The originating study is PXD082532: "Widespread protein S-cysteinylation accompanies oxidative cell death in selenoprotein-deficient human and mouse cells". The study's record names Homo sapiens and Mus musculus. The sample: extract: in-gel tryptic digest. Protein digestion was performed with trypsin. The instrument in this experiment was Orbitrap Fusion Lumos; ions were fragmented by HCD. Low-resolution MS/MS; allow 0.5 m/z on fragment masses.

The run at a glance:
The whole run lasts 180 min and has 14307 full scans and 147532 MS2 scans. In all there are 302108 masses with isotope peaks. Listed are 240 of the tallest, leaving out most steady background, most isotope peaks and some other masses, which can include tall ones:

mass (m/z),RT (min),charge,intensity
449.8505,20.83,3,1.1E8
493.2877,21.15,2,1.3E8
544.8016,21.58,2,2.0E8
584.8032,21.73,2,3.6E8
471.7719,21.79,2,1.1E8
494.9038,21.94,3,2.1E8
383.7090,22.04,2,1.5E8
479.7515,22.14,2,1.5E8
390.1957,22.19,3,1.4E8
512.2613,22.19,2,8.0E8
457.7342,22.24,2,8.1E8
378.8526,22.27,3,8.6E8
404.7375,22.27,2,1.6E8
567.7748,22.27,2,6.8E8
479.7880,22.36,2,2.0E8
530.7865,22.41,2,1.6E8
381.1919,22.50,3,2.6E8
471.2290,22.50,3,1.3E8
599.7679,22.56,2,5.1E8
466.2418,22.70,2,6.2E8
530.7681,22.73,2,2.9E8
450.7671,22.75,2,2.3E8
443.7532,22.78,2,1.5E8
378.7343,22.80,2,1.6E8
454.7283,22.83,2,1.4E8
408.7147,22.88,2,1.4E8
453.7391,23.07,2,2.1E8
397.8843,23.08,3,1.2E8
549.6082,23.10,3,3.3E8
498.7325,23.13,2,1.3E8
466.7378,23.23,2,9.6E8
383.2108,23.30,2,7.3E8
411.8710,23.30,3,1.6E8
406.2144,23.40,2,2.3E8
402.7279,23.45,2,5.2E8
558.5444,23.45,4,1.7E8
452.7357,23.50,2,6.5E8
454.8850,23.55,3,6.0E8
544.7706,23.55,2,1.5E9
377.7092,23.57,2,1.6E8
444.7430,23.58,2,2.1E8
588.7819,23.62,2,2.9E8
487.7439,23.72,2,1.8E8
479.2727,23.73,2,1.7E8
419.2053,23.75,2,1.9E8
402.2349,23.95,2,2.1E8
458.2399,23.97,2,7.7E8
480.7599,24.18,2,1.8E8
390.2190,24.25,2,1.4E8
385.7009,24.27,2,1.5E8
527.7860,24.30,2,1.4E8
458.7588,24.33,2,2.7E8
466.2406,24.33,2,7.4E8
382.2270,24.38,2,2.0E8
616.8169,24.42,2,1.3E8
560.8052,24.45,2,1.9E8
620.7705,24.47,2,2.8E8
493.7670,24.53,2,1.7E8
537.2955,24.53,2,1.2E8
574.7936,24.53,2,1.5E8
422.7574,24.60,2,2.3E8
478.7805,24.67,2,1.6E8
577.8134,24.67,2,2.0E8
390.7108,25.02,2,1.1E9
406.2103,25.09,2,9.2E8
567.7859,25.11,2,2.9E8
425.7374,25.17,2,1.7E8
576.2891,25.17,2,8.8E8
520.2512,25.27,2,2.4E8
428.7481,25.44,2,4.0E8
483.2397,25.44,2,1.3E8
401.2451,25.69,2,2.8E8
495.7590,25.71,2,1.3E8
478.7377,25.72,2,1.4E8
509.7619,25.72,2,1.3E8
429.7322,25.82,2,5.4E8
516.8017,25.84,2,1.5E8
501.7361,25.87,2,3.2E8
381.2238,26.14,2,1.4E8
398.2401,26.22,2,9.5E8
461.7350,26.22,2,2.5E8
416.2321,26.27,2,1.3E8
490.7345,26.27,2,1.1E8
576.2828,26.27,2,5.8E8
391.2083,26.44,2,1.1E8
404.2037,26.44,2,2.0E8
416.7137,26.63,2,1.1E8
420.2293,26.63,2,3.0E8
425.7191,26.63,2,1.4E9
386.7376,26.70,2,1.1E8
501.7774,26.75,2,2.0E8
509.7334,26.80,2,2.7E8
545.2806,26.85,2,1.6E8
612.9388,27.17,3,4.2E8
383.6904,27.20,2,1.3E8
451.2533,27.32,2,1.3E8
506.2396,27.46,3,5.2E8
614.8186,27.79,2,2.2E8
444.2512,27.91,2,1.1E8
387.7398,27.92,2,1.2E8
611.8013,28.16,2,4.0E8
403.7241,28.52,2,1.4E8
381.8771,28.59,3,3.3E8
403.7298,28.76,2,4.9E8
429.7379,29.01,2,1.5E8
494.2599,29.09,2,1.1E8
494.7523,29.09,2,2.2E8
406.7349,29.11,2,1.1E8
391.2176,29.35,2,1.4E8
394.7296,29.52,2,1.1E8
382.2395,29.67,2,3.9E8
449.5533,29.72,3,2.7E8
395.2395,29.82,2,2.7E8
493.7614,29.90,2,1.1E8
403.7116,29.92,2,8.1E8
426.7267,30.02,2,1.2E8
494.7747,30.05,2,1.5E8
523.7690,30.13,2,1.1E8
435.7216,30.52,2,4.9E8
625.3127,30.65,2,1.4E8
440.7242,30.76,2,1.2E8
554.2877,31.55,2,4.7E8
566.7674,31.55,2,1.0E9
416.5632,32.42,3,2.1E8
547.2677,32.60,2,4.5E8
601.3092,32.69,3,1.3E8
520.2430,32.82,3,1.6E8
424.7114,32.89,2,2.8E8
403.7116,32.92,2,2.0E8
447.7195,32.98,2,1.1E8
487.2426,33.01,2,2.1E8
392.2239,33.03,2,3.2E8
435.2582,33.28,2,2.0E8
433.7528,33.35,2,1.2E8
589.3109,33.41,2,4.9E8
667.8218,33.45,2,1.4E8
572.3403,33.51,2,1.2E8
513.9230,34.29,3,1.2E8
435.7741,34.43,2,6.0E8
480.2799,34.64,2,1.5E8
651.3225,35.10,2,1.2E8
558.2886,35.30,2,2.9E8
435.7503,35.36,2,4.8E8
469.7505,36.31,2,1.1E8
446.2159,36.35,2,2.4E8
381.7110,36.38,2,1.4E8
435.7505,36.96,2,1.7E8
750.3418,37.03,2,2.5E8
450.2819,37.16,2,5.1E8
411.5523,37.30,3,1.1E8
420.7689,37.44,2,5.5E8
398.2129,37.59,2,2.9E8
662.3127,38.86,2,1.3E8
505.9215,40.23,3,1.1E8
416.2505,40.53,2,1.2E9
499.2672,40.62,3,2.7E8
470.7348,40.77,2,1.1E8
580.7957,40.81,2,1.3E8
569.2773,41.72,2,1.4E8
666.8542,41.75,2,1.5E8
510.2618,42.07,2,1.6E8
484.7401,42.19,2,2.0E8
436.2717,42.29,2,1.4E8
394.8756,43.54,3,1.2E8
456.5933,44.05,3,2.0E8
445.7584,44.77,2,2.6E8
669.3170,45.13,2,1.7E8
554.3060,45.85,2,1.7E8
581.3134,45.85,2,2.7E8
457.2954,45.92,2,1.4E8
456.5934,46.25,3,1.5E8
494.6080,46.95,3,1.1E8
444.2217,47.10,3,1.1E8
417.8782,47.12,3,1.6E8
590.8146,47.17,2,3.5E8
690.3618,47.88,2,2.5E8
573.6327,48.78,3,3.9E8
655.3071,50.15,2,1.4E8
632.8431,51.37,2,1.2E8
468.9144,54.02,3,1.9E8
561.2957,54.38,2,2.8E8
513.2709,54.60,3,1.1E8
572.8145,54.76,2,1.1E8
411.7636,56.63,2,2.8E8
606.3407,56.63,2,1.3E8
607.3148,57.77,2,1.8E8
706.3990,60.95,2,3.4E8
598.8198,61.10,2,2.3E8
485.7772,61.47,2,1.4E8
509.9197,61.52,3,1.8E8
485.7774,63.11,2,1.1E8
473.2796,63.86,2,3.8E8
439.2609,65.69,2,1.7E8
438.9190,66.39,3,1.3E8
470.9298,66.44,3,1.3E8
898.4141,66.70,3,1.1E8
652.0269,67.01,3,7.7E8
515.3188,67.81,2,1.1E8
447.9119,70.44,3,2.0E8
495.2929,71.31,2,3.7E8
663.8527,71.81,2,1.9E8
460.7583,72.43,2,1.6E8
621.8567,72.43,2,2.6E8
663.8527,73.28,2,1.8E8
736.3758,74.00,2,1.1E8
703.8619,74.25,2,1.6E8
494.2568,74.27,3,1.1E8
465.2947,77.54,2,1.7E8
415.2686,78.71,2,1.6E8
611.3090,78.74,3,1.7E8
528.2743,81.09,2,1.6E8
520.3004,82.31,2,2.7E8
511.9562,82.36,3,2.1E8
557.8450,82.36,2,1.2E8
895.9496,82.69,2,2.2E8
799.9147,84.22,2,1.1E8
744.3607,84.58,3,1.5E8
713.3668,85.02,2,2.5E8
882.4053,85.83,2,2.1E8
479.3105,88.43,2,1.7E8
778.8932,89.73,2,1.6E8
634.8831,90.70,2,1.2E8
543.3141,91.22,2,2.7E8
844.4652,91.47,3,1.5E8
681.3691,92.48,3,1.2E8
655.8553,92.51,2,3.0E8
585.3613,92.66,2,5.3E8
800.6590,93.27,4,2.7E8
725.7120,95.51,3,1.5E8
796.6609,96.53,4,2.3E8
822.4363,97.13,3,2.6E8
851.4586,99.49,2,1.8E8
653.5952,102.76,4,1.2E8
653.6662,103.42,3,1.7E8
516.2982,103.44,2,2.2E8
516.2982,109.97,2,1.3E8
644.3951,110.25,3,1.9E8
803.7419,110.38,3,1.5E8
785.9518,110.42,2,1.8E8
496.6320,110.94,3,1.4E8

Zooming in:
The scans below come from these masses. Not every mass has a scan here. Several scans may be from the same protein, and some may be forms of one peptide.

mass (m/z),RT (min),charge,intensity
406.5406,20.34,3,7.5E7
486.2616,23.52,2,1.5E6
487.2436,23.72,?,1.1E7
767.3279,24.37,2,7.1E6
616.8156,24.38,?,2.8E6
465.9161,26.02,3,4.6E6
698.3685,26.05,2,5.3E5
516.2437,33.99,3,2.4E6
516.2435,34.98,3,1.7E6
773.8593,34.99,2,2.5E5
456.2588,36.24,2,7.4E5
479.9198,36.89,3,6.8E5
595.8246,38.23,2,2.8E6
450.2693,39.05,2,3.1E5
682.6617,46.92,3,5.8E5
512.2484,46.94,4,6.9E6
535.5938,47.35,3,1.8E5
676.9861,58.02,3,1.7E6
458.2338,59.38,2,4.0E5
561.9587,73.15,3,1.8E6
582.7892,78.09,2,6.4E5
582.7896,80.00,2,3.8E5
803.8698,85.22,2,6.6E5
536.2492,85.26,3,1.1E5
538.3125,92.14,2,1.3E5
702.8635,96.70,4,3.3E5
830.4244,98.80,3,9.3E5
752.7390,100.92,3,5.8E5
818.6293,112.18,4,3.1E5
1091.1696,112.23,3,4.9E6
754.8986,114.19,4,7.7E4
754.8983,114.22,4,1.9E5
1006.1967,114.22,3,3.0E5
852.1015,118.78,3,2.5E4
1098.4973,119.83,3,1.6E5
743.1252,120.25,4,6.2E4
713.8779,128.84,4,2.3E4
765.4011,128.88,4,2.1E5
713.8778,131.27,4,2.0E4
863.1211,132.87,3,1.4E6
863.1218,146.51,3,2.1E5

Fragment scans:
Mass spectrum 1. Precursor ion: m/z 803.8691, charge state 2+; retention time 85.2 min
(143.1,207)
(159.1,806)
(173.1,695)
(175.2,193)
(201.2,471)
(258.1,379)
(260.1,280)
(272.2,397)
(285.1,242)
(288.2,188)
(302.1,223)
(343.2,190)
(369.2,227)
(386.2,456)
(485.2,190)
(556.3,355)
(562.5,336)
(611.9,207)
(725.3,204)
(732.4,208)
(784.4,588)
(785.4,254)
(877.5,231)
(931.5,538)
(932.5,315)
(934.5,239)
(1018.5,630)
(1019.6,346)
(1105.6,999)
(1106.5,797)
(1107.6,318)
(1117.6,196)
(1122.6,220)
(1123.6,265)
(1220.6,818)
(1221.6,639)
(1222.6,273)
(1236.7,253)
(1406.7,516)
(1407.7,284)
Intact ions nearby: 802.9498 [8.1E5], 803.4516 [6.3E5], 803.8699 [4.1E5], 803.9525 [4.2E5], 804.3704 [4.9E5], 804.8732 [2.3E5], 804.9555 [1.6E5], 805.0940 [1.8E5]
Peaks accounted for:
159.1 → immonium W
173.1 → a2+
175.2 → y1+
201.2 → b2+
272.2 → y2+
369.2 → b3-H2O+ or y3-NH3+
386.2 → y3+
485.2 → y4+
556.3 → y5+
784.4 → y6+
785.4 → y6+ isotope
931.5 → y7+
932.5 → y7+ isotope
1018.5 → y8+
1019.6 → y8+ isotope
1105.6 → y9+
1106.5 → y9+ isotope
1122.6 → b9+
1220.6 → y10+
1406.7 → y11+
1407.7 → y11+ isotope
Proposed sequence: VTWDSSFC(nem)AVNPR (prob. 99%)
Protein: Coronin-1C (CORO1C, Q9ULV4, Homo sapiens)

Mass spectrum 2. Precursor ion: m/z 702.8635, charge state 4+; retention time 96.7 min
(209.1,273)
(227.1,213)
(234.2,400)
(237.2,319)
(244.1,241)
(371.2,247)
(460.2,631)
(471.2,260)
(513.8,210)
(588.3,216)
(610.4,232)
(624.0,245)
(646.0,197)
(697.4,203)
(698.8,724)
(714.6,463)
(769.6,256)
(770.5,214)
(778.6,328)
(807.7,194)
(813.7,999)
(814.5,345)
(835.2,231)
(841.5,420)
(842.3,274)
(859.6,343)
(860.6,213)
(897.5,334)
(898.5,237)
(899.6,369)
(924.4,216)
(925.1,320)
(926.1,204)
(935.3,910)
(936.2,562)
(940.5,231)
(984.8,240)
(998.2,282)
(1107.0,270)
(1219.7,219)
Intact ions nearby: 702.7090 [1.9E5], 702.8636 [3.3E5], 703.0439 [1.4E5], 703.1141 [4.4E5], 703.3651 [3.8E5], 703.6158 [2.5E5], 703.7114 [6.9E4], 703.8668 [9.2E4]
Peaks accounted for:
234.2 → y2+
371.2 → b3+
460.2 → y4+
588.3 → y5+
610.4 → y10++
624.0 → y16+++
646.0 → y11++
714.6 → y12++
769.6 → y13-H2O++
778.6 → y13++
813.7 → y21+++
814.5 → y7+
835.2 → y14++
841.5 → b7+
842.3 → b7+ isotope
899.6 → y15++
924.4 → b16++
935.3 → y16++
940.5 → b8+
984.8 → y17++
998.2 → b17++
1107.0 → y19++
1219.7 → y10+
Proposed sequence: (ac)-KSLPEEDVAEIQHAEEFLIKPESK (prob. 70%)
Protein: H/ACA ribonucleoprotein complex subunit DKC1 (DKC1, O60832, Homo sapiens), if the peptide is right

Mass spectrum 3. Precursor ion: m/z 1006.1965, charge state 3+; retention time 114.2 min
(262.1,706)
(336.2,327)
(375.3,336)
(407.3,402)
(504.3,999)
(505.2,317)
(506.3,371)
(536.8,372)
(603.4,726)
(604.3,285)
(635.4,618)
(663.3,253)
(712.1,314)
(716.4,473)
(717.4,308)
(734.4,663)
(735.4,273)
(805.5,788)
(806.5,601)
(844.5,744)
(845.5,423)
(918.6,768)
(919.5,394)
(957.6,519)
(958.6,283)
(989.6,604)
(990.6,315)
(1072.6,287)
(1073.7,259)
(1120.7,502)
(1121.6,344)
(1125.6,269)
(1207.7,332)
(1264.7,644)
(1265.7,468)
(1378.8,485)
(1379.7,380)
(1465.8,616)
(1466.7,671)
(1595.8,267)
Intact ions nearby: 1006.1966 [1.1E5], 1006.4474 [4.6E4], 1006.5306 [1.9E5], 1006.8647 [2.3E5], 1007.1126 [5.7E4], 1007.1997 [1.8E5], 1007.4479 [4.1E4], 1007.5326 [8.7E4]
Peaks accounted for:
262.1 → y2+
336.2 → b3+
375.3 → y3+
407.3 → b4+
504.3 → y4+
505.2 → y4+ isotope
506.3 → b5+
603.4 → y5+
604.3 → y5+ isotope
635.4 → b6+
712.1 → b14++
716.4 → y6+
734.4 → b7+
735.4 → b7+ isotope
805.5 → b8+
844.5 → y7+
845.5 → y7+ isotope
918.6 → b9+
919.5 → b9+ isotope
957.6 → y8+
958.6 → y8+ isotope
989.6 → b10+
990.6 → b10+ isotope
1072.6 → b11-H2O+
1120.7 → y9+
1121.6 → y9+ isotope
1207.7 → y10+
1264.7 → y11+
1265.7 → y11+ isotope
1378.8 → y12+
1379.7 → y12+ isotope
1465.8 → y13+
1466.7 → y13+ isotope
Proposed sequence: VVHAVEVALATFNAESNGSYLQLVEISR (prob. 99%)
Protein: Alpha-2-HS-glycoprotein (AHSG, P12763, Bos taurus), a common contaminant

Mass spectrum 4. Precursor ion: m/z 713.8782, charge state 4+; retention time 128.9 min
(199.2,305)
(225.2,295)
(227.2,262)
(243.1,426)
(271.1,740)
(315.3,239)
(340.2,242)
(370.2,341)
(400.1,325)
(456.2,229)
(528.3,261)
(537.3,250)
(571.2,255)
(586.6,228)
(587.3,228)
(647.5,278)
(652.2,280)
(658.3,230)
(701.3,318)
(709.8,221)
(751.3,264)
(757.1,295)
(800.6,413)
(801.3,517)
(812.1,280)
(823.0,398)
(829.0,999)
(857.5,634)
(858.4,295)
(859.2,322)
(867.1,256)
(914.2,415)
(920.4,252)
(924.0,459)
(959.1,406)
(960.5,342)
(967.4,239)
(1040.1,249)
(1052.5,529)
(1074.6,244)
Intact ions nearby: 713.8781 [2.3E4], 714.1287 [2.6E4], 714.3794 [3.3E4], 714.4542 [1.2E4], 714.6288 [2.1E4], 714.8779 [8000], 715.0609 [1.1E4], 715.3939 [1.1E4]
Peaks accounted for:
243.1 → a2+
271.1 → b2+
370.2 → b3+
400.1 → y3+
537.3 → y4+
801.3 → y14++
857.5 → y15++
859.2 → y7+
914.2 → y16++
960.5 → y8+
Proposed sequence: (ac)-EVVPGDSVNSLLSILDVITGHQHPQR (prob. 75%)
Protein: Patatin-like phospholipase domain-containing protein 6 (PNPLA6, Q8IY17, Homo sapiens), if the peptide is right

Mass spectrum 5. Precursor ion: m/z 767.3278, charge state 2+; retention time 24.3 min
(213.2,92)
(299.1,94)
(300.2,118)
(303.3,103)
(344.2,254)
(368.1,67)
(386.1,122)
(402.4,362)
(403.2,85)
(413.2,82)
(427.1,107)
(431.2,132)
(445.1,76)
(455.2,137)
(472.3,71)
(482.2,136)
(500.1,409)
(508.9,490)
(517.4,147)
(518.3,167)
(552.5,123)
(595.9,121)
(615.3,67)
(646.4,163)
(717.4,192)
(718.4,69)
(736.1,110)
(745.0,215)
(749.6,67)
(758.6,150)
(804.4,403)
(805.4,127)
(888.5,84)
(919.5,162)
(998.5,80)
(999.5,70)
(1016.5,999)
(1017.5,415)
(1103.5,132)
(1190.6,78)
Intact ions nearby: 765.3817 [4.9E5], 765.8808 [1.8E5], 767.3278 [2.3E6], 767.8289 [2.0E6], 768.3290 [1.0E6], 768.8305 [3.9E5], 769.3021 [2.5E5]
Peaks accounted for:
303.3 → y2+
344.2 → b2+
402.4 → y3+
413.2 → b3-H2O+
431.2 → b3+
500.1 → b4-H2O+
508.9 → y9++
517.4 → y4+
518.3 → b4+
552.5 → y10++
595.9 → y11++
615.3 → b5+
646.4 → y5+
717.4 → y6+
718.4 → y6+ isotope
758.6 → precursor-H2O++
804.4 → y7+
805.4 → y7+ isotope
888.5 → b8+
919.5 → y8+
998.5 → y9-H2O+
1016.5 → y9+
1103.5 → y10+
1190.6 → y11+
Proposed sequence: C(nem)DSSPDSAEDVRK (prob. 99%)
Protein: Alpha-2-HS-glycoprotein (AHSG, P12763, Bos taurus), a common contaminant

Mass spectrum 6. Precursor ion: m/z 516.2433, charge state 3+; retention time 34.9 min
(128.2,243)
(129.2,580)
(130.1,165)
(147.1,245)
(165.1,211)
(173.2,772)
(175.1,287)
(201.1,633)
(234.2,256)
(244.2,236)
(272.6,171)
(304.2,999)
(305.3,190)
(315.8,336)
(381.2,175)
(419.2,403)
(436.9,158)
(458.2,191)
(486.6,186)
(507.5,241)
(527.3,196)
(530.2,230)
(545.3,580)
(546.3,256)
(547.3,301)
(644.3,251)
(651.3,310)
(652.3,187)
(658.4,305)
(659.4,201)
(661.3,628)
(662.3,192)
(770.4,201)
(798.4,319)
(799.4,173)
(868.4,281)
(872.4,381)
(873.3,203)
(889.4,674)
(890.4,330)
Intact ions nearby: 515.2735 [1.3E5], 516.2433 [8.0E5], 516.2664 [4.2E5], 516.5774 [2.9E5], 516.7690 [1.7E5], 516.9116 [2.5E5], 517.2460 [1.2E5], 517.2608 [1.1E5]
Peaks accounted for:
165.1 → b3++
173.2 → a2+
175.1 → y1+
201.1 → b2+
304.2 → y2+
419.2 → y3+
527.3 → b5-H2O+
530.2 → y4-NH3+
545.3 → b5+
546.3 → b5+ isotope
547.3 → y4+
644.3 → y5-NH3+
658.4 → b6+
661.3 → y5+
662.3 → y5+ isotope
868.4 → b7-H2O+
889.4 → y6+
890.4 → y6+ isotope
Proposed sequence: SIKDTIC(nem)NQDER (prob. 99%)
Protein: Coronin-1C (CORO1C, Q9ULV4, Homo sapiens)

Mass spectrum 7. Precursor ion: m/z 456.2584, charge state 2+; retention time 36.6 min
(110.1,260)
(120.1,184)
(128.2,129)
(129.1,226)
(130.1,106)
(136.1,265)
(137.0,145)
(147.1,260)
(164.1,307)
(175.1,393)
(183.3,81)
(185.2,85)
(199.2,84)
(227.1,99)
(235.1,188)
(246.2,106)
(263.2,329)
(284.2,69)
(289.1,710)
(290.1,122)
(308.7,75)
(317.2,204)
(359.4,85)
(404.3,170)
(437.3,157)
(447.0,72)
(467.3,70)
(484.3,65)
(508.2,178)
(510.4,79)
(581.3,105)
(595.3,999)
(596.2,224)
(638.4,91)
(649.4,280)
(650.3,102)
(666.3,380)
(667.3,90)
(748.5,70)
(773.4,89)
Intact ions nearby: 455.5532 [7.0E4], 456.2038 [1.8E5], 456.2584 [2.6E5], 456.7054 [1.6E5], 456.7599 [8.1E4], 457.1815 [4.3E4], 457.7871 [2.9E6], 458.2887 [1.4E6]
Peaks accounted for:
110.1 → immonium H
120.1 → immonium F
129.1 → y1-H2O+
136.1 → a1+
147.1 → y1+
164.1 → b1+
235.1 → a2+
246.2 → y2+
263.2 → b2+
317.2 → y3+
467.3 → b4+
484.3 → y5-H2O+
595.3 → b5+
596.2 → b5+ isotope
649.4 → y6+
650.3 → y6+ isotope
666.3 → b6+
667.3 → b6+ isotope
Proposed sequence: (+26)-HVFGQAVK (prob. 90%)
Protein: Coronin-1C (CORO1C, Q9ULV4, Homo sapiens)

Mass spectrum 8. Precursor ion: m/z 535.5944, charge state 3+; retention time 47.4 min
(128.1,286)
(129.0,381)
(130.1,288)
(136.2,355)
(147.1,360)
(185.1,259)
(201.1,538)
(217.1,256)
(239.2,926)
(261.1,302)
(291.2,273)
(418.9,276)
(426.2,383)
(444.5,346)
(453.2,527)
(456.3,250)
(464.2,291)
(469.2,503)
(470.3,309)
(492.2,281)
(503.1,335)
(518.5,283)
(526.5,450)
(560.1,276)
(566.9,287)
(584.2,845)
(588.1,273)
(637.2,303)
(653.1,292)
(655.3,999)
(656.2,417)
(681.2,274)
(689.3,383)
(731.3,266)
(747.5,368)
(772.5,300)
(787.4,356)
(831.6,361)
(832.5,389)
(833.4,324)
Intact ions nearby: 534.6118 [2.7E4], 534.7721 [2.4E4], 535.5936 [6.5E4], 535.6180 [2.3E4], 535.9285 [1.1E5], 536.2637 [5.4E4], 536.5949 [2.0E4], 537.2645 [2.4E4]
Peaks accounted for: none
Proposed sequence: unknown

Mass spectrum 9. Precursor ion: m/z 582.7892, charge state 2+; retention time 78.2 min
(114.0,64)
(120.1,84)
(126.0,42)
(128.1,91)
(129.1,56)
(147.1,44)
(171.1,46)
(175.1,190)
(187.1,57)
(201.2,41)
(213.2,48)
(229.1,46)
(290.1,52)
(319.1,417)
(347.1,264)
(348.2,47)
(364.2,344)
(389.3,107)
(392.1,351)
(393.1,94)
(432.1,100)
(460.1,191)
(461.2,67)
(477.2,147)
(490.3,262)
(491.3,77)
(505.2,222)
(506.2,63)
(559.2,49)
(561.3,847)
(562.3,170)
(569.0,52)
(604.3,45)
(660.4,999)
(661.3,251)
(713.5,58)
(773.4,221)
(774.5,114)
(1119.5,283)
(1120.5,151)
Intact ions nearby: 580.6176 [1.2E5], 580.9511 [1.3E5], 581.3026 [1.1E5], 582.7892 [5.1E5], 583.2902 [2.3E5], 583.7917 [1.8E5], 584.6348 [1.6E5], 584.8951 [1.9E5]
Peaks accounted for:
175.1 → y1+
290.1 → y2+
364.2 → a2+
389.3 → y3+
392.1 → b2+
393.1 → b2+ isotope
477.2 → a3+
490.3 → y4+
491.3 → y4+ isotope
505.2 → b3+
506.2 → b3+ isotope
561.3 → y5+
562.3 → y5+ isotope
604.3 → b4+
660.4 → y6+
661.3 → y6+ isotope
773.4 → y7+
774.5 → y7+ isotope
Proposed sequence: C(nem)YIVATVDR (prob. 99%)
Protein: rRNA-processing protein FCF1 homolog (FCF1, Q9Y324, Homo sapiens)

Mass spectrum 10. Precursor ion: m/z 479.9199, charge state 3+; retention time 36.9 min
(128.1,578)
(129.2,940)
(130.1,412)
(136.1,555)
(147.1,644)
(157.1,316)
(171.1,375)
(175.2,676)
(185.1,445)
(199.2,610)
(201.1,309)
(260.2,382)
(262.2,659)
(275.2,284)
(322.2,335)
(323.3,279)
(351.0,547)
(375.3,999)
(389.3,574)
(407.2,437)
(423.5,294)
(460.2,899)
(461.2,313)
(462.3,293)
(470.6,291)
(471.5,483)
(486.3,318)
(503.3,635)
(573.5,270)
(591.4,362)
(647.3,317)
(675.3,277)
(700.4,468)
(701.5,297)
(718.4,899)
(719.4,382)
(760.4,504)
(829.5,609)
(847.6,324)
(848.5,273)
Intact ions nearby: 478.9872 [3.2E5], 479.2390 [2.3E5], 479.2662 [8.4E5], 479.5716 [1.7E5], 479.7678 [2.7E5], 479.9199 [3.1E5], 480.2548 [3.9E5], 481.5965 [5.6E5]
Peaks accounted for:
128.1 → a1+
147.1 → b2++
157.1 → y1-H2O+
175.2 → y1+
262.2 → y2+
275.2 → b2-H2O+
375.3 → y3+
389.3 → b7++ or b3-H2O+
407.2 → b3+
503.3 → y4+
573.5 → y11++
591.4 → b5+
718.4 → y7+
719.4 → y7+ isotope
847.6 → y8+
Proposed sequence: (ac)-LHNAIEGGTQLSR (prob. 90%)
Protein: H/ACA ribonucleoprotein complex subunit DKC1 (DKC1, O60832, Homo sapiens)

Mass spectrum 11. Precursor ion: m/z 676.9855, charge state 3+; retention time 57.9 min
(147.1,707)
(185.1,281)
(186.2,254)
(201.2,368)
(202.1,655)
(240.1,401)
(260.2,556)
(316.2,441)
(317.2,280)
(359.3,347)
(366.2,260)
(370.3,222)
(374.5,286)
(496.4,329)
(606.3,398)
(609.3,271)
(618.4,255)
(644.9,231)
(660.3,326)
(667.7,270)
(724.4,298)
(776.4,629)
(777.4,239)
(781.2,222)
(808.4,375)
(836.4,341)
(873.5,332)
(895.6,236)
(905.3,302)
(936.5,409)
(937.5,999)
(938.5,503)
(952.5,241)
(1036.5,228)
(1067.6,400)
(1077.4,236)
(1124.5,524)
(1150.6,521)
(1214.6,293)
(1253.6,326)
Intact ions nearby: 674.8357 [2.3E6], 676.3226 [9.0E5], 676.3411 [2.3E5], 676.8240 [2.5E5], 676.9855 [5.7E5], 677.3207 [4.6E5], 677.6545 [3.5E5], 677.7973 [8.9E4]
Peaks accounted for:
147.1 → y1+
240.1 → b2+
260.2 → y2+
359.3 → y3+
496.4 → y4+
606.3 → b5+
609.3 → y5+
618.4 → y10-H2O++
660.3 → b6-NH3+
724.4 → y6+
776.4 → b7+
777.4 → b7+ isotope
781.2 → y13++
895.6 → y15++
905.3 → b8+
952.5 → y7+
1067.6 → y8+
1077.4 → b10+
1124.5 → y9+
1253.6 → y10+
Proposed sequence: (pyro)-QQTQHAVEGDC(nem)DIHVLK (prob. 99%)
Protein: Alpha-2-HS-glycoprotein (AHSG, P12763, Bos taurus), a common contaminant

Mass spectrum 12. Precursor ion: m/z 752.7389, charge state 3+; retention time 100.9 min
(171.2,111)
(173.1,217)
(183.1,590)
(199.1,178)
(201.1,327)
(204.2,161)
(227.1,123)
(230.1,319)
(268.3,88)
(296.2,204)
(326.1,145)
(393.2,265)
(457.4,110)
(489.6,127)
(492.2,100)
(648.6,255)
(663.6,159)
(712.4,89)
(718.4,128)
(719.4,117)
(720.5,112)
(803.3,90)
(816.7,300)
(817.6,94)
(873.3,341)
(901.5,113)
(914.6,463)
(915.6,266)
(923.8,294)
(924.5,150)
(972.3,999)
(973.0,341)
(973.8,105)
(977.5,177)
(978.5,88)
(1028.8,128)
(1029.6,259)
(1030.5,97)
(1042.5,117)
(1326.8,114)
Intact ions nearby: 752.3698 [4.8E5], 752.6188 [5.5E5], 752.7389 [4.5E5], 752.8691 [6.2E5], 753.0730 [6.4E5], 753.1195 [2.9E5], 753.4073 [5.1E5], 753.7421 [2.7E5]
Peaks accounted for:
173.1 → a2+
183.1 → b2-H2O+
201.1 → b2+
204.2 → y2+
296.2 → b3-H2O+
393.2 → b4-H2O+
648.6 → y18+++
816.7 → y15++
873.3 → y16++
914.6 → y9+
915.6 → y9+ isotope
923.8 → y17++
972.3 → y18++
977.5 → b18++
1028.8 → y19++
1042.5 → y10+
1326.8 → y12+
Proposed sequence: (ac)-ASLPTLGFTHFQPAQLTTVGK (prob. 85%)
Protein: Adenylosuccinate lyase (ADSL, P30566, Homo sapiens)

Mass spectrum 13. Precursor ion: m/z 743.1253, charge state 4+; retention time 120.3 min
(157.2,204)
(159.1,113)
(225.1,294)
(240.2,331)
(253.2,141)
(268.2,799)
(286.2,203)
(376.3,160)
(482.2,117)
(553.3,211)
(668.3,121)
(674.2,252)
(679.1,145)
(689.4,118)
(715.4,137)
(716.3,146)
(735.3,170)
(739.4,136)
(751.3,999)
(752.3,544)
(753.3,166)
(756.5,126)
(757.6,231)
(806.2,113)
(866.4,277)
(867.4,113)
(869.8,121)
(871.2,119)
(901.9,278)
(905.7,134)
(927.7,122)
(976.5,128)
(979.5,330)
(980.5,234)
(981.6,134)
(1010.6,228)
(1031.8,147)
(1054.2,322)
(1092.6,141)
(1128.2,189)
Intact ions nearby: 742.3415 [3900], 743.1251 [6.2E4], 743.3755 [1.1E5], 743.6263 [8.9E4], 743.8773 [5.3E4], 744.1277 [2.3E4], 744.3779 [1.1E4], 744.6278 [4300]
Peaks accounted for:
240.2 → a2+
268.2 → b2+
376.3 → y7++
482.2 → b4+
553.3 → b5+
674.2 → y18+++
716.3 → b6+
751.3 → y7+
752.3 → y7+ isotope
866.4 → y8+
867.4 → y8+ isotope
871.2 → b15++
905.7 → y16++
979.5 → y9+
980.5 → y9+ isotope
1010.6 → y18++
1054.2 → y19++
1092.6 → y10+
Proposed sequence: (+26)-IQVDAYFSPIHSQLDHLLDPSSFTGR (prob. 85%)
Protein: Adenylosuccinate lyase (ADSL, P30566, Homo sapiens)

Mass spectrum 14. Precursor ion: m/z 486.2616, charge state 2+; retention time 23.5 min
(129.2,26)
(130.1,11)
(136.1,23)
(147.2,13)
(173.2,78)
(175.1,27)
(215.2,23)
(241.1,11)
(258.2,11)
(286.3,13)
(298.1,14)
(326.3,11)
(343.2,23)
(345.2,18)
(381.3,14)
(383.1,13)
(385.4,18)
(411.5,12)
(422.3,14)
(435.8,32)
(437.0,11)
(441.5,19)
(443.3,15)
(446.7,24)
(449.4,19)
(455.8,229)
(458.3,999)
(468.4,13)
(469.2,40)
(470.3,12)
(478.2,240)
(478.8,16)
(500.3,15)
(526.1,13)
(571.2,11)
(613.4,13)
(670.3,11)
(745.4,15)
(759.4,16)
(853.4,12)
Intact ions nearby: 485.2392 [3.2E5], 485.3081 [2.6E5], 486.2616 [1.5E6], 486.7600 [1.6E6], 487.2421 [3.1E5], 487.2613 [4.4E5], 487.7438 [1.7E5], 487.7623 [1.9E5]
Peaks accounted for:
129.2 → y1-H2O+
458.3 → b4+
478.2 → precursor-NH3++
Proposed sequence: ETQVAPAQK (prob. 45%)
Protein: Hemogen like (Hemgnl, A0ABA7IXE1, Mus musculus), if the peptide is right

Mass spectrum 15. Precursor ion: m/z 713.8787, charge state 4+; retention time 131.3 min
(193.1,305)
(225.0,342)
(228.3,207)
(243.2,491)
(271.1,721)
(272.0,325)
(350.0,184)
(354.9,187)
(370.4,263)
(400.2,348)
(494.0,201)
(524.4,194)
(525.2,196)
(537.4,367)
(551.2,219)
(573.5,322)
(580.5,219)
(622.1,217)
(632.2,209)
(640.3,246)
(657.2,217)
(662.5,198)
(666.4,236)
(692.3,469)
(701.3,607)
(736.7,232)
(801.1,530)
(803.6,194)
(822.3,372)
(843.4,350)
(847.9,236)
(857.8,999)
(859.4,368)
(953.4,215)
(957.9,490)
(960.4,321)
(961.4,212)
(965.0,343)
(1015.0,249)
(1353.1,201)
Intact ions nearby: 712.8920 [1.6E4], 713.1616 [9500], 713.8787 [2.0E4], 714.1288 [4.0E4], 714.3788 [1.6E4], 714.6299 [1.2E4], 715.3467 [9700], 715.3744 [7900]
Peaks accounted for:
243.2 → a2+
271.1 → b2+
400.2 → y3+
537.4 → y4+ or y9++
801.1 → y14++
857.8 → y15++
859.4 → y7+
957.9 → y17++
960.4 → y8+
961.4 → y8+ isotope
1015.0 → y18++
Proposed sequence: (ac)-EVVPGDSVNSLLSILDVITGHQHPQR (prob. 35%)
Protein: Patatin-like phospholipase domain-containing protein 6 (PNPLA6, Q8IY17, Homo sapiens), if the peptide is right

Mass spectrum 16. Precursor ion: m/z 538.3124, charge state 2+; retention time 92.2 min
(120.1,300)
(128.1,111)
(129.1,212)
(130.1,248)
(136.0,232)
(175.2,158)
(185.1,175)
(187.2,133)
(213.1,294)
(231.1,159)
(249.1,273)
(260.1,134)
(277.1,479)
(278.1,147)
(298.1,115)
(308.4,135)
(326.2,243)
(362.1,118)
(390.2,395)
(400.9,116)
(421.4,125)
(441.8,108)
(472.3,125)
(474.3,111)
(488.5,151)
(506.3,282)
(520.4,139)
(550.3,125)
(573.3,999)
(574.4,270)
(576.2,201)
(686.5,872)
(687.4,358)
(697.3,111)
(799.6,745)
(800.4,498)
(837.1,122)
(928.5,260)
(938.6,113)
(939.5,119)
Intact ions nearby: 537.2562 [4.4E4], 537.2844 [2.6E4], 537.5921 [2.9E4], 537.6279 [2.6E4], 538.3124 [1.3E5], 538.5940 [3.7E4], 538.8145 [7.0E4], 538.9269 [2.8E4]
Peaks accounted for:
120.1 → a1+
175.2 → y1+
249.1 → a2+
277.1 → b2+
390.2 → b3+
472.3 → y4+
573.3 → y5+
574.4 → y5+ isotope
686.5 → y6+
687.4 → y6+ isotope
799.6 → y7+
800.4 → y7+ isotope
928.5 → y8+
Proposed sequence: M(ox)ELLTALLR (prob. 99%)
Protein: AP-4 complex subunit beta-1 (AP4B1, Q9Y6B7, Homo sapiens)

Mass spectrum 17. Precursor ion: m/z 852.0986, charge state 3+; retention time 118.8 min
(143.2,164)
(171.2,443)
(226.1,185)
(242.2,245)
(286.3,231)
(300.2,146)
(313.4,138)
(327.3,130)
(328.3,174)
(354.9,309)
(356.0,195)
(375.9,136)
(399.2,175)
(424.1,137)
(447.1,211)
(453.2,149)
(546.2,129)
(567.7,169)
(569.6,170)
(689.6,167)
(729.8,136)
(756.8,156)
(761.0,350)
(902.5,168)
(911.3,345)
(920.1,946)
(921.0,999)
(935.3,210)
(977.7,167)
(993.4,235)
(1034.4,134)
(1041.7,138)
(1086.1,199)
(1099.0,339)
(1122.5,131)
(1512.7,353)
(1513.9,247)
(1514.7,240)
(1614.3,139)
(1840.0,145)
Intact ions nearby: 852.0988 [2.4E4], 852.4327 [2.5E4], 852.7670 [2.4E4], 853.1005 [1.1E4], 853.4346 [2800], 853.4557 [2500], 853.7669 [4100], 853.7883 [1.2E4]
Peaks accounted for:
143.2 → a2+
171.2 → b2+
226.1 → y3++
242.2 → b3+
286.3 → y2-H2O+
313.4 → a4+
546.2 → y4-H2O+
756.8 → y11++
911.3 → y14-H2O++
920.1 → y14++
993.4 → y15++
1099.0 → y17-H2O++ or y17-NH3++
1512.7 → y11+
Proposed sequence: AVAVDLFPQTPHC(nem)EMLILFER (prob. 90%)
Protein: tRNA (uracil-5-)-methyltransferase homolog A (TRMT2A, Q8IZ69, Homo sapiens)

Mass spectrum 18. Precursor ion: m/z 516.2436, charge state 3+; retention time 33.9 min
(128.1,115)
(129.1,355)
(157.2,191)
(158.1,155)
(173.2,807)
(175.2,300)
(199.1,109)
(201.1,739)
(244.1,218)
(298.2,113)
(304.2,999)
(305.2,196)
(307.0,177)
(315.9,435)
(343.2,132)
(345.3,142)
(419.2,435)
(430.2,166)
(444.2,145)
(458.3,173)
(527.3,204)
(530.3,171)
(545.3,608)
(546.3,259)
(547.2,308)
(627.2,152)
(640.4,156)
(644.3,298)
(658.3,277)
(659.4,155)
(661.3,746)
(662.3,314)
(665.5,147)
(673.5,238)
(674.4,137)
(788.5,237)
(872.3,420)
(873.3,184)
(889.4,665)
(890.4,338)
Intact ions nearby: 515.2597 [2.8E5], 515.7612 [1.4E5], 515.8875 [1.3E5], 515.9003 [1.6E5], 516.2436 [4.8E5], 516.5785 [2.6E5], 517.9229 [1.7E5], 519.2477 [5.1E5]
The same precursor as scan 6. Shared peaks include that scan's b5+, b6+, y1+, y2+, y3+, y4+, y5+ and y6+.
Peaks accounted for:
157.2 → y1-H2O+
173.2 → a2+
175.2 → y1+
201.1 → b2+
304.2 → y2+
419.2 → y3+
444.2 → b4+
527.3 → b5-H2O+
530.3 → y4-NH3+
545.3 → b5+
546.3 → b5+ isotope
547.2 → y4+
640.4 → b6-H2O+
644.3 → y5-NH3+
658.3 → b6+
659.4 → b6+ isotope
661.3 → y5+
662.3 → y5+ isotope
889.4 → y6+
890.4 → y6+ isotope
Proposed sequence: SIKDTIC(nem)NQDER (prob. 99%)
Protein: Coronin-1C (CORO1C, Q9ULV4, Homo sapiens)

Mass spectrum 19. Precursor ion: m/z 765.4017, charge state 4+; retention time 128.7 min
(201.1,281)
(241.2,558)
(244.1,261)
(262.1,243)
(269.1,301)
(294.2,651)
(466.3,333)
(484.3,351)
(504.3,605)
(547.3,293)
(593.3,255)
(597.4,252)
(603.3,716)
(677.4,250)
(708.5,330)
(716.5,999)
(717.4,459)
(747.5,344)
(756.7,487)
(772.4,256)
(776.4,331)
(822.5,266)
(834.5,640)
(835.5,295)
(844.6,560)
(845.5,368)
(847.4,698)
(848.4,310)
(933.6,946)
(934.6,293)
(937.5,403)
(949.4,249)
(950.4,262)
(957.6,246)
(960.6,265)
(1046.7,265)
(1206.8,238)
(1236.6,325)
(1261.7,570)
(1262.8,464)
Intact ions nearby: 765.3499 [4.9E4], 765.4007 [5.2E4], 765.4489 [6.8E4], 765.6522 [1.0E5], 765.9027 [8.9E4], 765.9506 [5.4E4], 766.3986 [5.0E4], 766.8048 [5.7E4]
Peaks accounted for:
241.2 → b2+
244.1 → y2-H2O+
262.1 → y2+
504.3 → y4+
603.3 → y5+
677.4 → b6+
716.5 → y6+
717.4 → y6+ isotope
776.4 → b7+
844.6 → y7+
845.5 → y7+ isotope
847.4 → b8+
848.4 → b8+ isotope
957.6 → y8+
960.6 → b9+
1261.7 → b12-H2O+
1262.8 → b12-H2O+ isotope
Proposed sequence: (ac)-VVHAVEVALATFNAESNGSYLQLVEISR (prob. 30%)
Protein: Alpha-2-HS-glycoprotein (AHSG, P12763, Bos taurus), a common contaminant, if the peptide is right

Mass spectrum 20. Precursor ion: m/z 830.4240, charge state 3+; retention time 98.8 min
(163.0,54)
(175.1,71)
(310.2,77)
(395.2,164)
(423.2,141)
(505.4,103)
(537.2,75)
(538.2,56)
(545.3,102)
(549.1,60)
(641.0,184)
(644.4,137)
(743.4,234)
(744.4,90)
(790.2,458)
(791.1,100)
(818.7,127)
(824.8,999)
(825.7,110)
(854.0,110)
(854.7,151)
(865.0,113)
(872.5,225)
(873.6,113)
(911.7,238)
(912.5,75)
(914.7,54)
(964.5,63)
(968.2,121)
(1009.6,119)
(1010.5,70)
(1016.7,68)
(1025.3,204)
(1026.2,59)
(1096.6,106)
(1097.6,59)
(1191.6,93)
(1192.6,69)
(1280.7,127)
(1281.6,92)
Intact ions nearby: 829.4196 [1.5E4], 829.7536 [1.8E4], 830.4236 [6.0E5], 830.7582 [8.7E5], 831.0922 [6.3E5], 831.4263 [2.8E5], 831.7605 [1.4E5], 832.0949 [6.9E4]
Peaks accounted for: none
Proposed sequence: no confident match

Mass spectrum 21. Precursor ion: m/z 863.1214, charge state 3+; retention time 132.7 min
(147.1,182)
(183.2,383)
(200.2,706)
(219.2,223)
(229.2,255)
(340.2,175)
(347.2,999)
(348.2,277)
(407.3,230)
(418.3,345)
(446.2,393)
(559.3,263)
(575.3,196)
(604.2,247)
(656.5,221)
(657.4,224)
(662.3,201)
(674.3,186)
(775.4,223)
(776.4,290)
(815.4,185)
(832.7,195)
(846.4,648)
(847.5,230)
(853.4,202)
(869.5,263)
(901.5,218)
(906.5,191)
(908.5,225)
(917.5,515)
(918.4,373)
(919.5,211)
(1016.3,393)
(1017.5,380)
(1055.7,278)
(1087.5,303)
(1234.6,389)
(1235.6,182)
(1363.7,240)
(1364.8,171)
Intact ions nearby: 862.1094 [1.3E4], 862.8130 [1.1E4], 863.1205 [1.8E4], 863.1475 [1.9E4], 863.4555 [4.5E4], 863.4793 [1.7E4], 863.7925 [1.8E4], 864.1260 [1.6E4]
Peaks accounted for:
147.1 → y1+
183.2 → b2-NH3+
200.2 → b2+ or y2-H2O+
347.2 → b3+
418.3 → a4+
446.2 → b4+
559.3 → y4+
656.5 → b6+
657.4 → y5-NH3+
674.3 → y5+
775.4 → y6+
846.4 → y7+
847.5 → y7+ isotope
917.5 → y8+
918.4 → y8+ isotope
1087.5 → y10+
1234.6 → y11+
1235.6 → y11+ isotope
1363.7 → y12+
1364.8 → y12+ isotope
Proposed sequence: AQFVPLPVSVSVEFAVAATDC(nem)IAK (prob. 99%)
Protein: Alpha-2-HS-glycoprotein (AHSG, P12763, Bos taurus), a common contaminant

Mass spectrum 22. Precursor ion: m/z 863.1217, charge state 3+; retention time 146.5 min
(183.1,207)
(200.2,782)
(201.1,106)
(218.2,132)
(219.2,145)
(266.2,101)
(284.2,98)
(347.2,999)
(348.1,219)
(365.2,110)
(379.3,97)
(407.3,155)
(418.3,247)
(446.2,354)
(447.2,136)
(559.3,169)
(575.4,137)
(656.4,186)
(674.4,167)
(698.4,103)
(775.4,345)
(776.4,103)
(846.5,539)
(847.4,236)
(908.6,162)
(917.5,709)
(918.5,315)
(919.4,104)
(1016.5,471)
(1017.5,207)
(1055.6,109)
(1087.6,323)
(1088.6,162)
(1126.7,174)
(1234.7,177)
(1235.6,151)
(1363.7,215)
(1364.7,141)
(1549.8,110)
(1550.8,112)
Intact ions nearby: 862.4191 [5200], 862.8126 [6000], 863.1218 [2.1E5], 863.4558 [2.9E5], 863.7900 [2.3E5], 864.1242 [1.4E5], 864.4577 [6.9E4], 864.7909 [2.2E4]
Same precursor as scan 21, but 14 min later. Shared peaks include scan 21's y4+, y5+, y6+, y7+, y8+, y10+, y11+ and y12+.
Peaks accounted for:
183.1 → b2-NH3+
200.2 → b2+
218.2 → y2+
347.2 → b3+
446.2 → b4+
447.2 → b4+ isotope
559.3 → y4+
656.4 → b6+
674.4 → y5+
775.4 → y6+
776.4 → y6+ isotope
846.5 → y7+
847.4 → y7+ isotope
917.5 → y8+
918.5 → y8+ isotope
1016.5 → y9+
1017.5 → y9+ isotope
1087.6 → y10+
1088.6 → y10+ isotope
1234.7 → y11+
1235.6 → y11+ isotope
1363.7 → y12+
1364.7 → y12+ isotope
1549.8 → y14+
1550.8 → y14+ isotope
Proposed sequence: AQFVPLPVSVSVEFAVAATDC(nem)IAK (prob. 99%)
Protein: Alpha-2-HS-glycoprotein (AHSG, P12763, Bos taurus), a common contaminant

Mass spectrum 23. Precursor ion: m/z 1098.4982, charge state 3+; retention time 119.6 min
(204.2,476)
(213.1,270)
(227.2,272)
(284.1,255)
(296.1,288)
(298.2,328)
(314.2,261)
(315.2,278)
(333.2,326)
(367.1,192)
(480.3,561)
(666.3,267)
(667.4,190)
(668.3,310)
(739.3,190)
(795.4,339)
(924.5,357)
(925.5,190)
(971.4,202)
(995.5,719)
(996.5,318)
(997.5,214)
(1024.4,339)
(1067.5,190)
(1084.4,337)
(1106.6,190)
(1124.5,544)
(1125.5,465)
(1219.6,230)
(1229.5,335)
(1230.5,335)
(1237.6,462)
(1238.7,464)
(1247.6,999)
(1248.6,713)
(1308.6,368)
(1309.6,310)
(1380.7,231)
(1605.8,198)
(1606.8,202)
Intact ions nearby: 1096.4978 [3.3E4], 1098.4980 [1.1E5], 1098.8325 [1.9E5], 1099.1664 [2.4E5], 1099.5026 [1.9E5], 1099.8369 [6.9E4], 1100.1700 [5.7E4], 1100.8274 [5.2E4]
Peaks accounted for:
204.2 → y2+
315.2 → y3-H2O+
333.2 → y3+
480.3 → y4+
666.3 → y5+
795.4 → y6+
924.5 → y7+
925.5 → y7+ isotope
971.4 → b8+
995.5 → y8+
996.5 → y8+ isotope
1024.4 → y19++
1067.5 → b9-NH3+
1084.4 → b9+
1124.5 → y9+
1125.5 → y9+ isotope
1229.5 → b10-H2O+
1237.6 → y10+
1247.6 → b10+
1248.6 → b10+ isotope
1308.6 → y11+
1309.6 → y11+ isotope
1605.8 → y14+
1606.8 → y14+ isotope
Proposed sequence: KSDLFQDDLYPDTAGPEAALEAEEWFEGK with a sodium ion in place of a proton (+21.982 Da); the site is not settled (prob. 90%)
Protein: Coronin-1C (CORO1C, Q9ULV4, Homo sapiens)

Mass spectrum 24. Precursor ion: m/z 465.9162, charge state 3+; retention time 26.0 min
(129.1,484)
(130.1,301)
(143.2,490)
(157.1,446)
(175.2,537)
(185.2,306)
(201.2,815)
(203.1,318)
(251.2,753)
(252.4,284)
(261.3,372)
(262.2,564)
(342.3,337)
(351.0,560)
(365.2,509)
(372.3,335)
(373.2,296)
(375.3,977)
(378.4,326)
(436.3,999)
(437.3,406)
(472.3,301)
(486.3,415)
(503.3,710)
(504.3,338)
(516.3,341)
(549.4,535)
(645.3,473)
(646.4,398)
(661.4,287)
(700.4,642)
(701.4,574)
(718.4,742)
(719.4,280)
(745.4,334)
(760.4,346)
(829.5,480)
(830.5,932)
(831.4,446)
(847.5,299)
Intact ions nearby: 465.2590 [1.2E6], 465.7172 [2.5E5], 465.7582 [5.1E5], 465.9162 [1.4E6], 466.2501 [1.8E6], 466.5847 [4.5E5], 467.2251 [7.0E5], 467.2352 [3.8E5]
Relative to scan 10, this peptide measures about 42.01 Da lighter. Recurring here: scan 10's y1+, y2+, y3+, y4+, y7+ and y8+. Moved by the same mass: that scan's b3+ to 365.2, b5+ to 549.4.
Peaks accounted for:
157.1 → y1-H2O+
175.2 → y1+
251.2 → b2+
262.2 → y2+
365.2 → b3+
375.3 → y3+
436.3 → b4+
437.3 → b4+ isotope
503.3 → y4+
516.3 → y10++
549.4 → b5+
661.4 → y6+
718.4 → y7+
719.4 → y7+ isotope
847.5 → y8+
Proposed sequence: LHNAIEGGTQLSR (prob. 99%)
Protein: H/ACA ribonucleoprotein complex subunit DKC1 (DKC1, O60832, Homo sapiens)

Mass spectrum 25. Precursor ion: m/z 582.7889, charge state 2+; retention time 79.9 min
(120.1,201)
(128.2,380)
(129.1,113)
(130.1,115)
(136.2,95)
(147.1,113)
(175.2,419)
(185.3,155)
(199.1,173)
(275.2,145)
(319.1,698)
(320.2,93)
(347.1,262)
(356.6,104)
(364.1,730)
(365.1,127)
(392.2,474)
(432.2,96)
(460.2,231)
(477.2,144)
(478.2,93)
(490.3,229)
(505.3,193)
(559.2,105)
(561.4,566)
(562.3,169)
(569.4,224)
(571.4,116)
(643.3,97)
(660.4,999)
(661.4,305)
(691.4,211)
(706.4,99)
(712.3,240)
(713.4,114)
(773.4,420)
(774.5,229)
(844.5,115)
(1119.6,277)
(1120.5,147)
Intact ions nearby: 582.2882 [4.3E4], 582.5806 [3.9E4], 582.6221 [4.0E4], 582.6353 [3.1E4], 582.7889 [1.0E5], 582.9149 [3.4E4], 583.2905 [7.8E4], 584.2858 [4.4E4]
Same precursor as scan 9, but 2 min later. Recurring here: that scan's b2+, b3+, y1+, y4+, y5+, y6+ and y7+.
Peaks accounted for:
136.2 → immonium Y
175.2 → y1+
364.1 → a2+
392.2 → b2+
477.2 → a3+
490.3 → y4+
505.3 → b3+
561.4 → y5+
562.3 → y5+ isotope
643.3 → y6-NH3+
660.4 → y6+
661.4 → y6+ isotope
773.4 → y7+
774.5 → y7+ isotope
Proposed sequence: C(nem)YIVATVDR (prob. 99%)
Protein: rRNA-processing protein FCF1 homolog (FCF1, Q9Y324, Homo sapiens)

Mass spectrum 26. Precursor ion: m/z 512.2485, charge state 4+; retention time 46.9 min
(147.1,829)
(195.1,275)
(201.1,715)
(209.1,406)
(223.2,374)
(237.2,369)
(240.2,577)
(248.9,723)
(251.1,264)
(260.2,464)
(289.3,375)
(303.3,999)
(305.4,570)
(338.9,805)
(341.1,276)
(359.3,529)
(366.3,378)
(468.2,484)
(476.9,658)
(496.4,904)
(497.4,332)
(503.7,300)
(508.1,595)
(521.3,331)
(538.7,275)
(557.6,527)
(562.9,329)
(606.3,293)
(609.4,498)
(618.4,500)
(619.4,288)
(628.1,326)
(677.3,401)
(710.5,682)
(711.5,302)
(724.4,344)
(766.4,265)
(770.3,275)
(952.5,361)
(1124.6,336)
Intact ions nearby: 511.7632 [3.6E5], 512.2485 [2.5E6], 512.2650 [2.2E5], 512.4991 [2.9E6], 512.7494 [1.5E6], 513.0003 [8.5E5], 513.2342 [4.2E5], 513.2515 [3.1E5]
Relative to scan 11, the neutral mass is about 17.03 Da heavier. Shared peaks include scan 11's y1+, y2+, y3+, y4+, y5+, y6+, y7+ and y9+.
Peaks accounted for:
147.1 → y1+
248.9 → y4++
260.2 → y2+
305.4 → y5++
341.1 → b3-NH3+
359.3 → y3+
468.2 → b4-H2O+
476.9 → y7++
496.4 → y4+
497.4 → y4+ isotope
508.1 → precursor-H2O++++
521.3 → y13+++
538.7 → b10-H2O++
562.9 → y9++
606.3 → b5-NH3+
609.4 → y5+
724.4 → y6+
952.5 → y7+
1124.6 → y9+
Proposed sequence: QQTQHAVEGDC(nem)DIHVLK (prob. 99%)
Protein: Alpha-2-HS-glycoprotein (AHSG, P12763, Bos taurus), a common contaminant

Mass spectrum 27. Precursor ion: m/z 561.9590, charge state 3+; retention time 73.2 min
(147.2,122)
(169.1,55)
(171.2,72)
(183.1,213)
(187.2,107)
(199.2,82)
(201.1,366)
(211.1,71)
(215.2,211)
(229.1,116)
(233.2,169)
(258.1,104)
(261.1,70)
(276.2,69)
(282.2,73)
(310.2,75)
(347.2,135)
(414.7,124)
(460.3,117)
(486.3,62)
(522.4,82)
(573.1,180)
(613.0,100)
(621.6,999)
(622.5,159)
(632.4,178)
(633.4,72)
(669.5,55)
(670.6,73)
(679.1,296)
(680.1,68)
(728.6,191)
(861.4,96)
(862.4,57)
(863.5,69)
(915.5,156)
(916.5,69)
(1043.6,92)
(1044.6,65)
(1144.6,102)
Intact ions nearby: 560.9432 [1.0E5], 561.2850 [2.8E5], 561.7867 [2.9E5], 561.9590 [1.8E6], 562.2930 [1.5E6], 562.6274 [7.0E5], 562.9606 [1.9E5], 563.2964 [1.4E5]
Peaks accounted for:
147.2 → y1+
201.1 → a2+
211.1 → b2-H2O+
229.1 → b2+
258.1 → y2-H2O+
276.2 → y2+
310.2 → b3-H2O+
347.2 → y3+
414.7 → y10+++
460.3 → y4+
522.4 → y8++
573.1 → y9++
613.0 → b10++
621.6 → y10++
679.1 → y11++
728.6 → y12++
915.5 → y7+
916.5 → y7+ isotope
1043.6 → y8+
1044.6 → y8+ isotope
1144.6 → y9+
Proposed sequence: EVVDPTKC(nem)NLLAEK (prob. 99%)
Protein: Alpha-2-HS-glycoprotein (AHSG, P12763, Bos taurus), a common contaminant

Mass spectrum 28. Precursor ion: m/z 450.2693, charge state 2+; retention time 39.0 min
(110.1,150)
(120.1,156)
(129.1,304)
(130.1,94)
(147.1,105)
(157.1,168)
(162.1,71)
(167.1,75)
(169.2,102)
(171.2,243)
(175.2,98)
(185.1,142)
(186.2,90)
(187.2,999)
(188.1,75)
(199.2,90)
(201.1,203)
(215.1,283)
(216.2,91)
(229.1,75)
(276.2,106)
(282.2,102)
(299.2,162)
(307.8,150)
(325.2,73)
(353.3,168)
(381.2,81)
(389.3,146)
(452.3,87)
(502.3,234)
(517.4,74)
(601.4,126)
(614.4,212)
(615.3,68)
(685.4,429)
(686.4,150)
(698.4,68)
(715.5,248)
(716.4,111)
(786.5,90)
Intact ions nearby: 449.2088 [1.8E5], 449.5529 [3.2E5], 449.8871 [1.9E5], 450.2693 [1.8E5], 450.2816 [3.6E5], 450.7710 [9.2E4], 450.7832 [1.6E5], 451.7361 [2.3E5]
Peaks accounted for:
157.1 → a2+
167.1 → b2-H2O+
175.2 → y1+
185.1 → b2+
276.2 → y2+
282.2 → b3-NH3+
299.2 → b3+
381.2 → b4-NH3+
389.3 → y3+
502.3 → y4+
601.4 → y5+
698.4 → y6-NH3+
715.5 → y6+
716.4 → y6+ isotope
786.5 → y7+
Proposed sequence: (ac)-AANVLITR (prob. 75%)
Protein: Cyclin-dependent kinase 9 (CDK9, P50750, Homo sapiens), if the peptide is right

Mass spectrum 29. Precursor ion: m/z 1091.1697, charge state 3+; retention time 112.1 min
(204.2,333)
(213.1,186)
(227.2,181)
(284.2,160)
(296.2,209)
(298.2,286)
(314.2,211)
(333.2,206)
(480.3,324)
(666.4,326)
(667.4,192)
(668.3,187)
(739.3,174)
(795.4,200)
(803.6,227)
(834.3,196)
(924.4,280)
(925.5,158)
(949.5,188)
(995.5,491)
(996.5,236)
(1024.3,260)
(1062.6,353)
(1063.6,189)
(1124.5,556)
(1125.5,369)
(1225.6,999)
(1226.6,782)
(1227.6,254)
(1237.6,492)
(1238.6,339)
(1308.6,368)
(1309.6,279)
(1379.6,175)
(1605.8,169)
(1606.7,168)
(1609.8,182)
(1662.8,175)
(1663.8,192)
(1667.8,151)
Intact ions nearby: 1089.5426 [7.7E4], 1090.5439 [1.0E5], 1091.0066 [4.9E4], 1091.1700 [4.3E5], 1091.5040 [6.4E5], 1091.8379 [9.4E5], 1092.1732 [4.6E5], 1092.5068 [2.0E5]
Relative to scan 23, this peptide measures about 21.99 Da lighter. Shared peaks include scan 23's y6+, y7+, y8+, y9+, y10+, y11+, y14+ and y19++. Moved by the same mass: that scan's b8+ to 949.5, b9+ to 1062.6, b10+ to 1225.6.
Peaks accounted for:
204.2 → y2+
296.2 → b5++
314.2 → b3-NH3+
333.2 → y3+
480.3 → y4+
666.4 → y5+
795.4 → y6+
803.6 → y14++
834.3 → b7+
924.4 → y7+
925.5 → y7+ isotope
949.5 → b8+
995.5 → y8+
996.5 → y8+ isotope
1024.3 → y19++
1062.6 → b9+
1063.6 → b9+ isotope
1124.5 → y9+
1125.5 → y9+ isotope
1225.6 → b10+
1226.6 → b10+ isotope
1237.6 → y10+
1238.6 → y10+ isotope
1308.6 → y11+
1309.6 → y11+ isotope
1379.6 → y12+
1605.8 → y14+
1606.7 → y14+ isotope
1609.8 → b14+
1662.8 → y15+
1663.8 → y15+ isotope
Proposed sequence: KSDLFQDDLYPDTAGPEAALEAEEWFEGK (prob. 99%)
Protein: Coronin-1C (CORO1C, Q9ULV4, Homo sapiens)

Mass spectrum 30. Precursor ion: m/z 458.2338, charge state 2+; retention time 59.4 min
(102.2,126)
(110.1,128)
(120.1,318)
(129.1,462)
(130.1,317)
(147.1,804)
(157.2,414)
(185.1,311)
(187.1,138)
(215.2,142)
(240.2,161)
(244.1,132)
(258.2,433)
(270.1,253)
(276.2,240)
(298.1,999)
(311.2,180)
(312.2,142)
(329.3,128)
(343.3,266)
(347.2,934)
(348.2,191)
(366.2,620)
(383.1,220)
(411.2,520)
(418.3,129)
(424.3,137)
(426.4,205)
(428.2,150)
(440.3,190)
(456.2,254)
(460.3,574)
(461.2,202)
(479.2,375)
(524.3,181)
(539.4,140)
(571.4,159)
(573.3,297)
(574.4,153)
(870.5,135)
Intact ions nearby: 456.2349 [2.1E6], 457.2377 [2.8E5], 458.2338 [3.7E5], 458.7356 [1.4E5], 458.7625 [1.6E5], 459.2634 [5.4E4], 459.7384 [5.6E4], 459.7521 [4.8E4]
Compared with scan 27, the neutral mass is about 768.40 Da lighter. The peaks in common include scan 27's y1+, y2+, y3+ and y4+.
Peaks accounted for:
129.1 → y1-H2O+
147.1 → y1+
258.2 → y2-H2O+
276.2 → y2+
343.3 → b2+
347.2 → y3+
428.2 → a3+
456.2 → b3+
460.3 → y4+
461.2 → y4+ isotope
573.3 → y5+
Proposed sequence: C(nem)NLLAEK (prob. 98%)
Protein: Alpha-2-HS-glycoprotein (AHSG, P12763, Bos taurus), a common contaminant

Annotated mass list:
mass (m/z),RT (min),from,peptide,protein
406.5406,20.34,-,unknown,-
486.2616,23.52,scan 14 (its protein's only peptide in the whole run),ETQVAPAQK (only a guess),"Hemgnl, if the peptide is right (rests on one peptide)"
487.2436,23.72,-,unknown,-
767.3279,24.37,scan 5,C(nem)DSSPDSAEDVRK,"AHSG of Bos taurus, a contaminant"
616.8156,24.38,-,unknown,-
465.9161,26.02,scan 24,LHNAIEGGTQLSR,DKC1
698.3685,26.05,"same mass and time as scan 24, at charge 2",LHNAIEGGTQLSR,DKC1
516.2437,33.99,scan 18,SIKDTIC(nem)NQDER,CORO1C
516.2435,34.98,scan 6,SIKDTIC(nem)NQDER,CORO1C
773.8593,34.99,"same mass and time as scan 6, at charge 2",SIKDTIC(nem)NQDER,CORO1C
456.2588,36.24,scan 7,(+26)-HVFGQAVK,CORO1C
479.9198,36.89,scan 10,(ac)-LHNAIEGGTQLSR,DKC1
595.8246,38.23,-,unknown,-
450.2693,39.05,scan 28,(ac)-AANVLITR (uncertain),"CDK9, if the peptide is right"
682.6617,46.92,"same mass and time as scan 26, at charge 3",QQTQHAVEGDC(nem)DIHVLK,"AHSG of Bos taurus, a contaminant"
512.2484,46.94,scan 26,QQTQHAVEGDC(nem)DIHVLK,"AHSG of Bos taurus, a contaminant"
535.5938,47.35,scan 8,unknown,-
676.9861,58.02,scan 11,(pyro)-QQTQHAVEGDC(nem)DIHVLK,"AHSG of Bos taurus, a contaminant"
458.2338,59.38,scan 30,C(nem)NLLAEK,"AHSG of Bos taurus, a contaminant"
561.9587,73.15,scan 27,EVVDPTKC(nem)NLLAEK,"AHSG of Bos taurus, a contaminant"
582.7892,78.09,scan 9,C(nem)YIVATVDR,FCF1
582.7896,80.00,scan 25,C(nem)YIVATVDR,FCF1
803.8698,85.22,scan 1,VTWDSSFC(nem)AVNPR,CORO1C
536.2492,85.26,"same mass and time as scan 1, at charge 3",VTWDSSFC(nem)AVNPR,CORO1C
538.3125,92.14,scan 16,M(ox)ELLTALLR,AP4B1
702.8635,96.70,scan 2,(ac)-KSLPEEDVAEIQHAEEFLIKPESK (uncertain),"DKC1, if the peptide is right"
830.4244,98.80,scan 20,unknown,-
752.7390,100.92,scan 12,(ac)-ASLPTLGFTHFQPAQLTTVGK,ADSL
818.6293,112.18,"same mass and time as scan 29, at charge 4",KSDLFQDDLYPDTAGPEAALEAEEWFEGK,CORO1C
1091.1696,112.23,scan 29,KSDLFQDDLYPDTAGPEAALEAEEWFEGK,CORO1C
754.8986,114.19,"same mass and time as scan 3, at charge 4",VVHAVEVALATFNAESNGSYLQLVEISR,"AHSG of Bos taurus, a contaminant"
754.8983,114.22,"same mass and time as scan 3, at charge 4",VVHAVEVALATFNAESNGSYLQLVEISR,"AHSG of Bos taurus, a contaminant"
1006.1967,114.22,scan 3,VVHAVEVALATFNAESNGSYLQLVEISR,"AHSG of Bos taurus, a contaminant"
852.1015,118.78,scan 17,AVAVDLFPQTPHC(nem)EMLILFER,TRMT2A
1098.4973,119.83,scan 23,KSDLFQDDLYPDTAGPEAALEAEEWFEGK with a sodium ion in place of a proton (+21.982 Da); the site is not settled,CORO1C
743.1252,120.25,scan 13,(+26)-IQVDAYFSPIHSQLDHLLDPSSFTGR,ADSL
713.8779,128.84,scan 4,(ac)-EVVPGDSVNSLLSILDVITGHQHPQR (uncertain),"PNPLA6, if the peptide is right"
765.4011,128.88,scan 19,(ac)-VVHAVEVALATFNAESNGSYLQLVEISR (only a guess),"AHSG of Bos taurus, a contaminant, if the peptide is right"
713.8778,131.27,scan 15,(ac)-EVVPGDSVNSLLSILDVITGHQHPQR (only a guess),"PNPLA6, if the peptide is right"
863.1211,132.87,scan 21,AQFVPLPVSVSVEFAVAATDC(nem)IAK,"AHSG of Bos taurus, a contaminant"
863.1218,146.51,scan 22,AQFVPLPVSVSVEFAVAATDC(nem)IAK,"AHSG of Bos taurus, a contaminant"

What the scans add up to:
- Scans 1, 6, 7, 18, 23 and 29: 4 peptides of Coronin-1C (CORO1C, Q9ULV4, Homo sapiens). These scans cover residues 12-19, 32-44, 353-381 and 450-461 of its 474 residues.
- Scans 3, 5, 11, 21, 22, 26, 27 and 30: 6 peptides of Alpha-2-HS-glycoprotein (AHSG, P12763, Bos taurus), a common contaminant. These scans cover residues 104-120, 132-144 and 160-225 of its 359 residues. Scan 19 may belong here too.
- Scans 12 and 13: 2 peptides of Adenylosuccinate lyase (ADSL, P30566, Homo sapiens). These scans cover residues 150-170 and 427-452 of its 484 residues.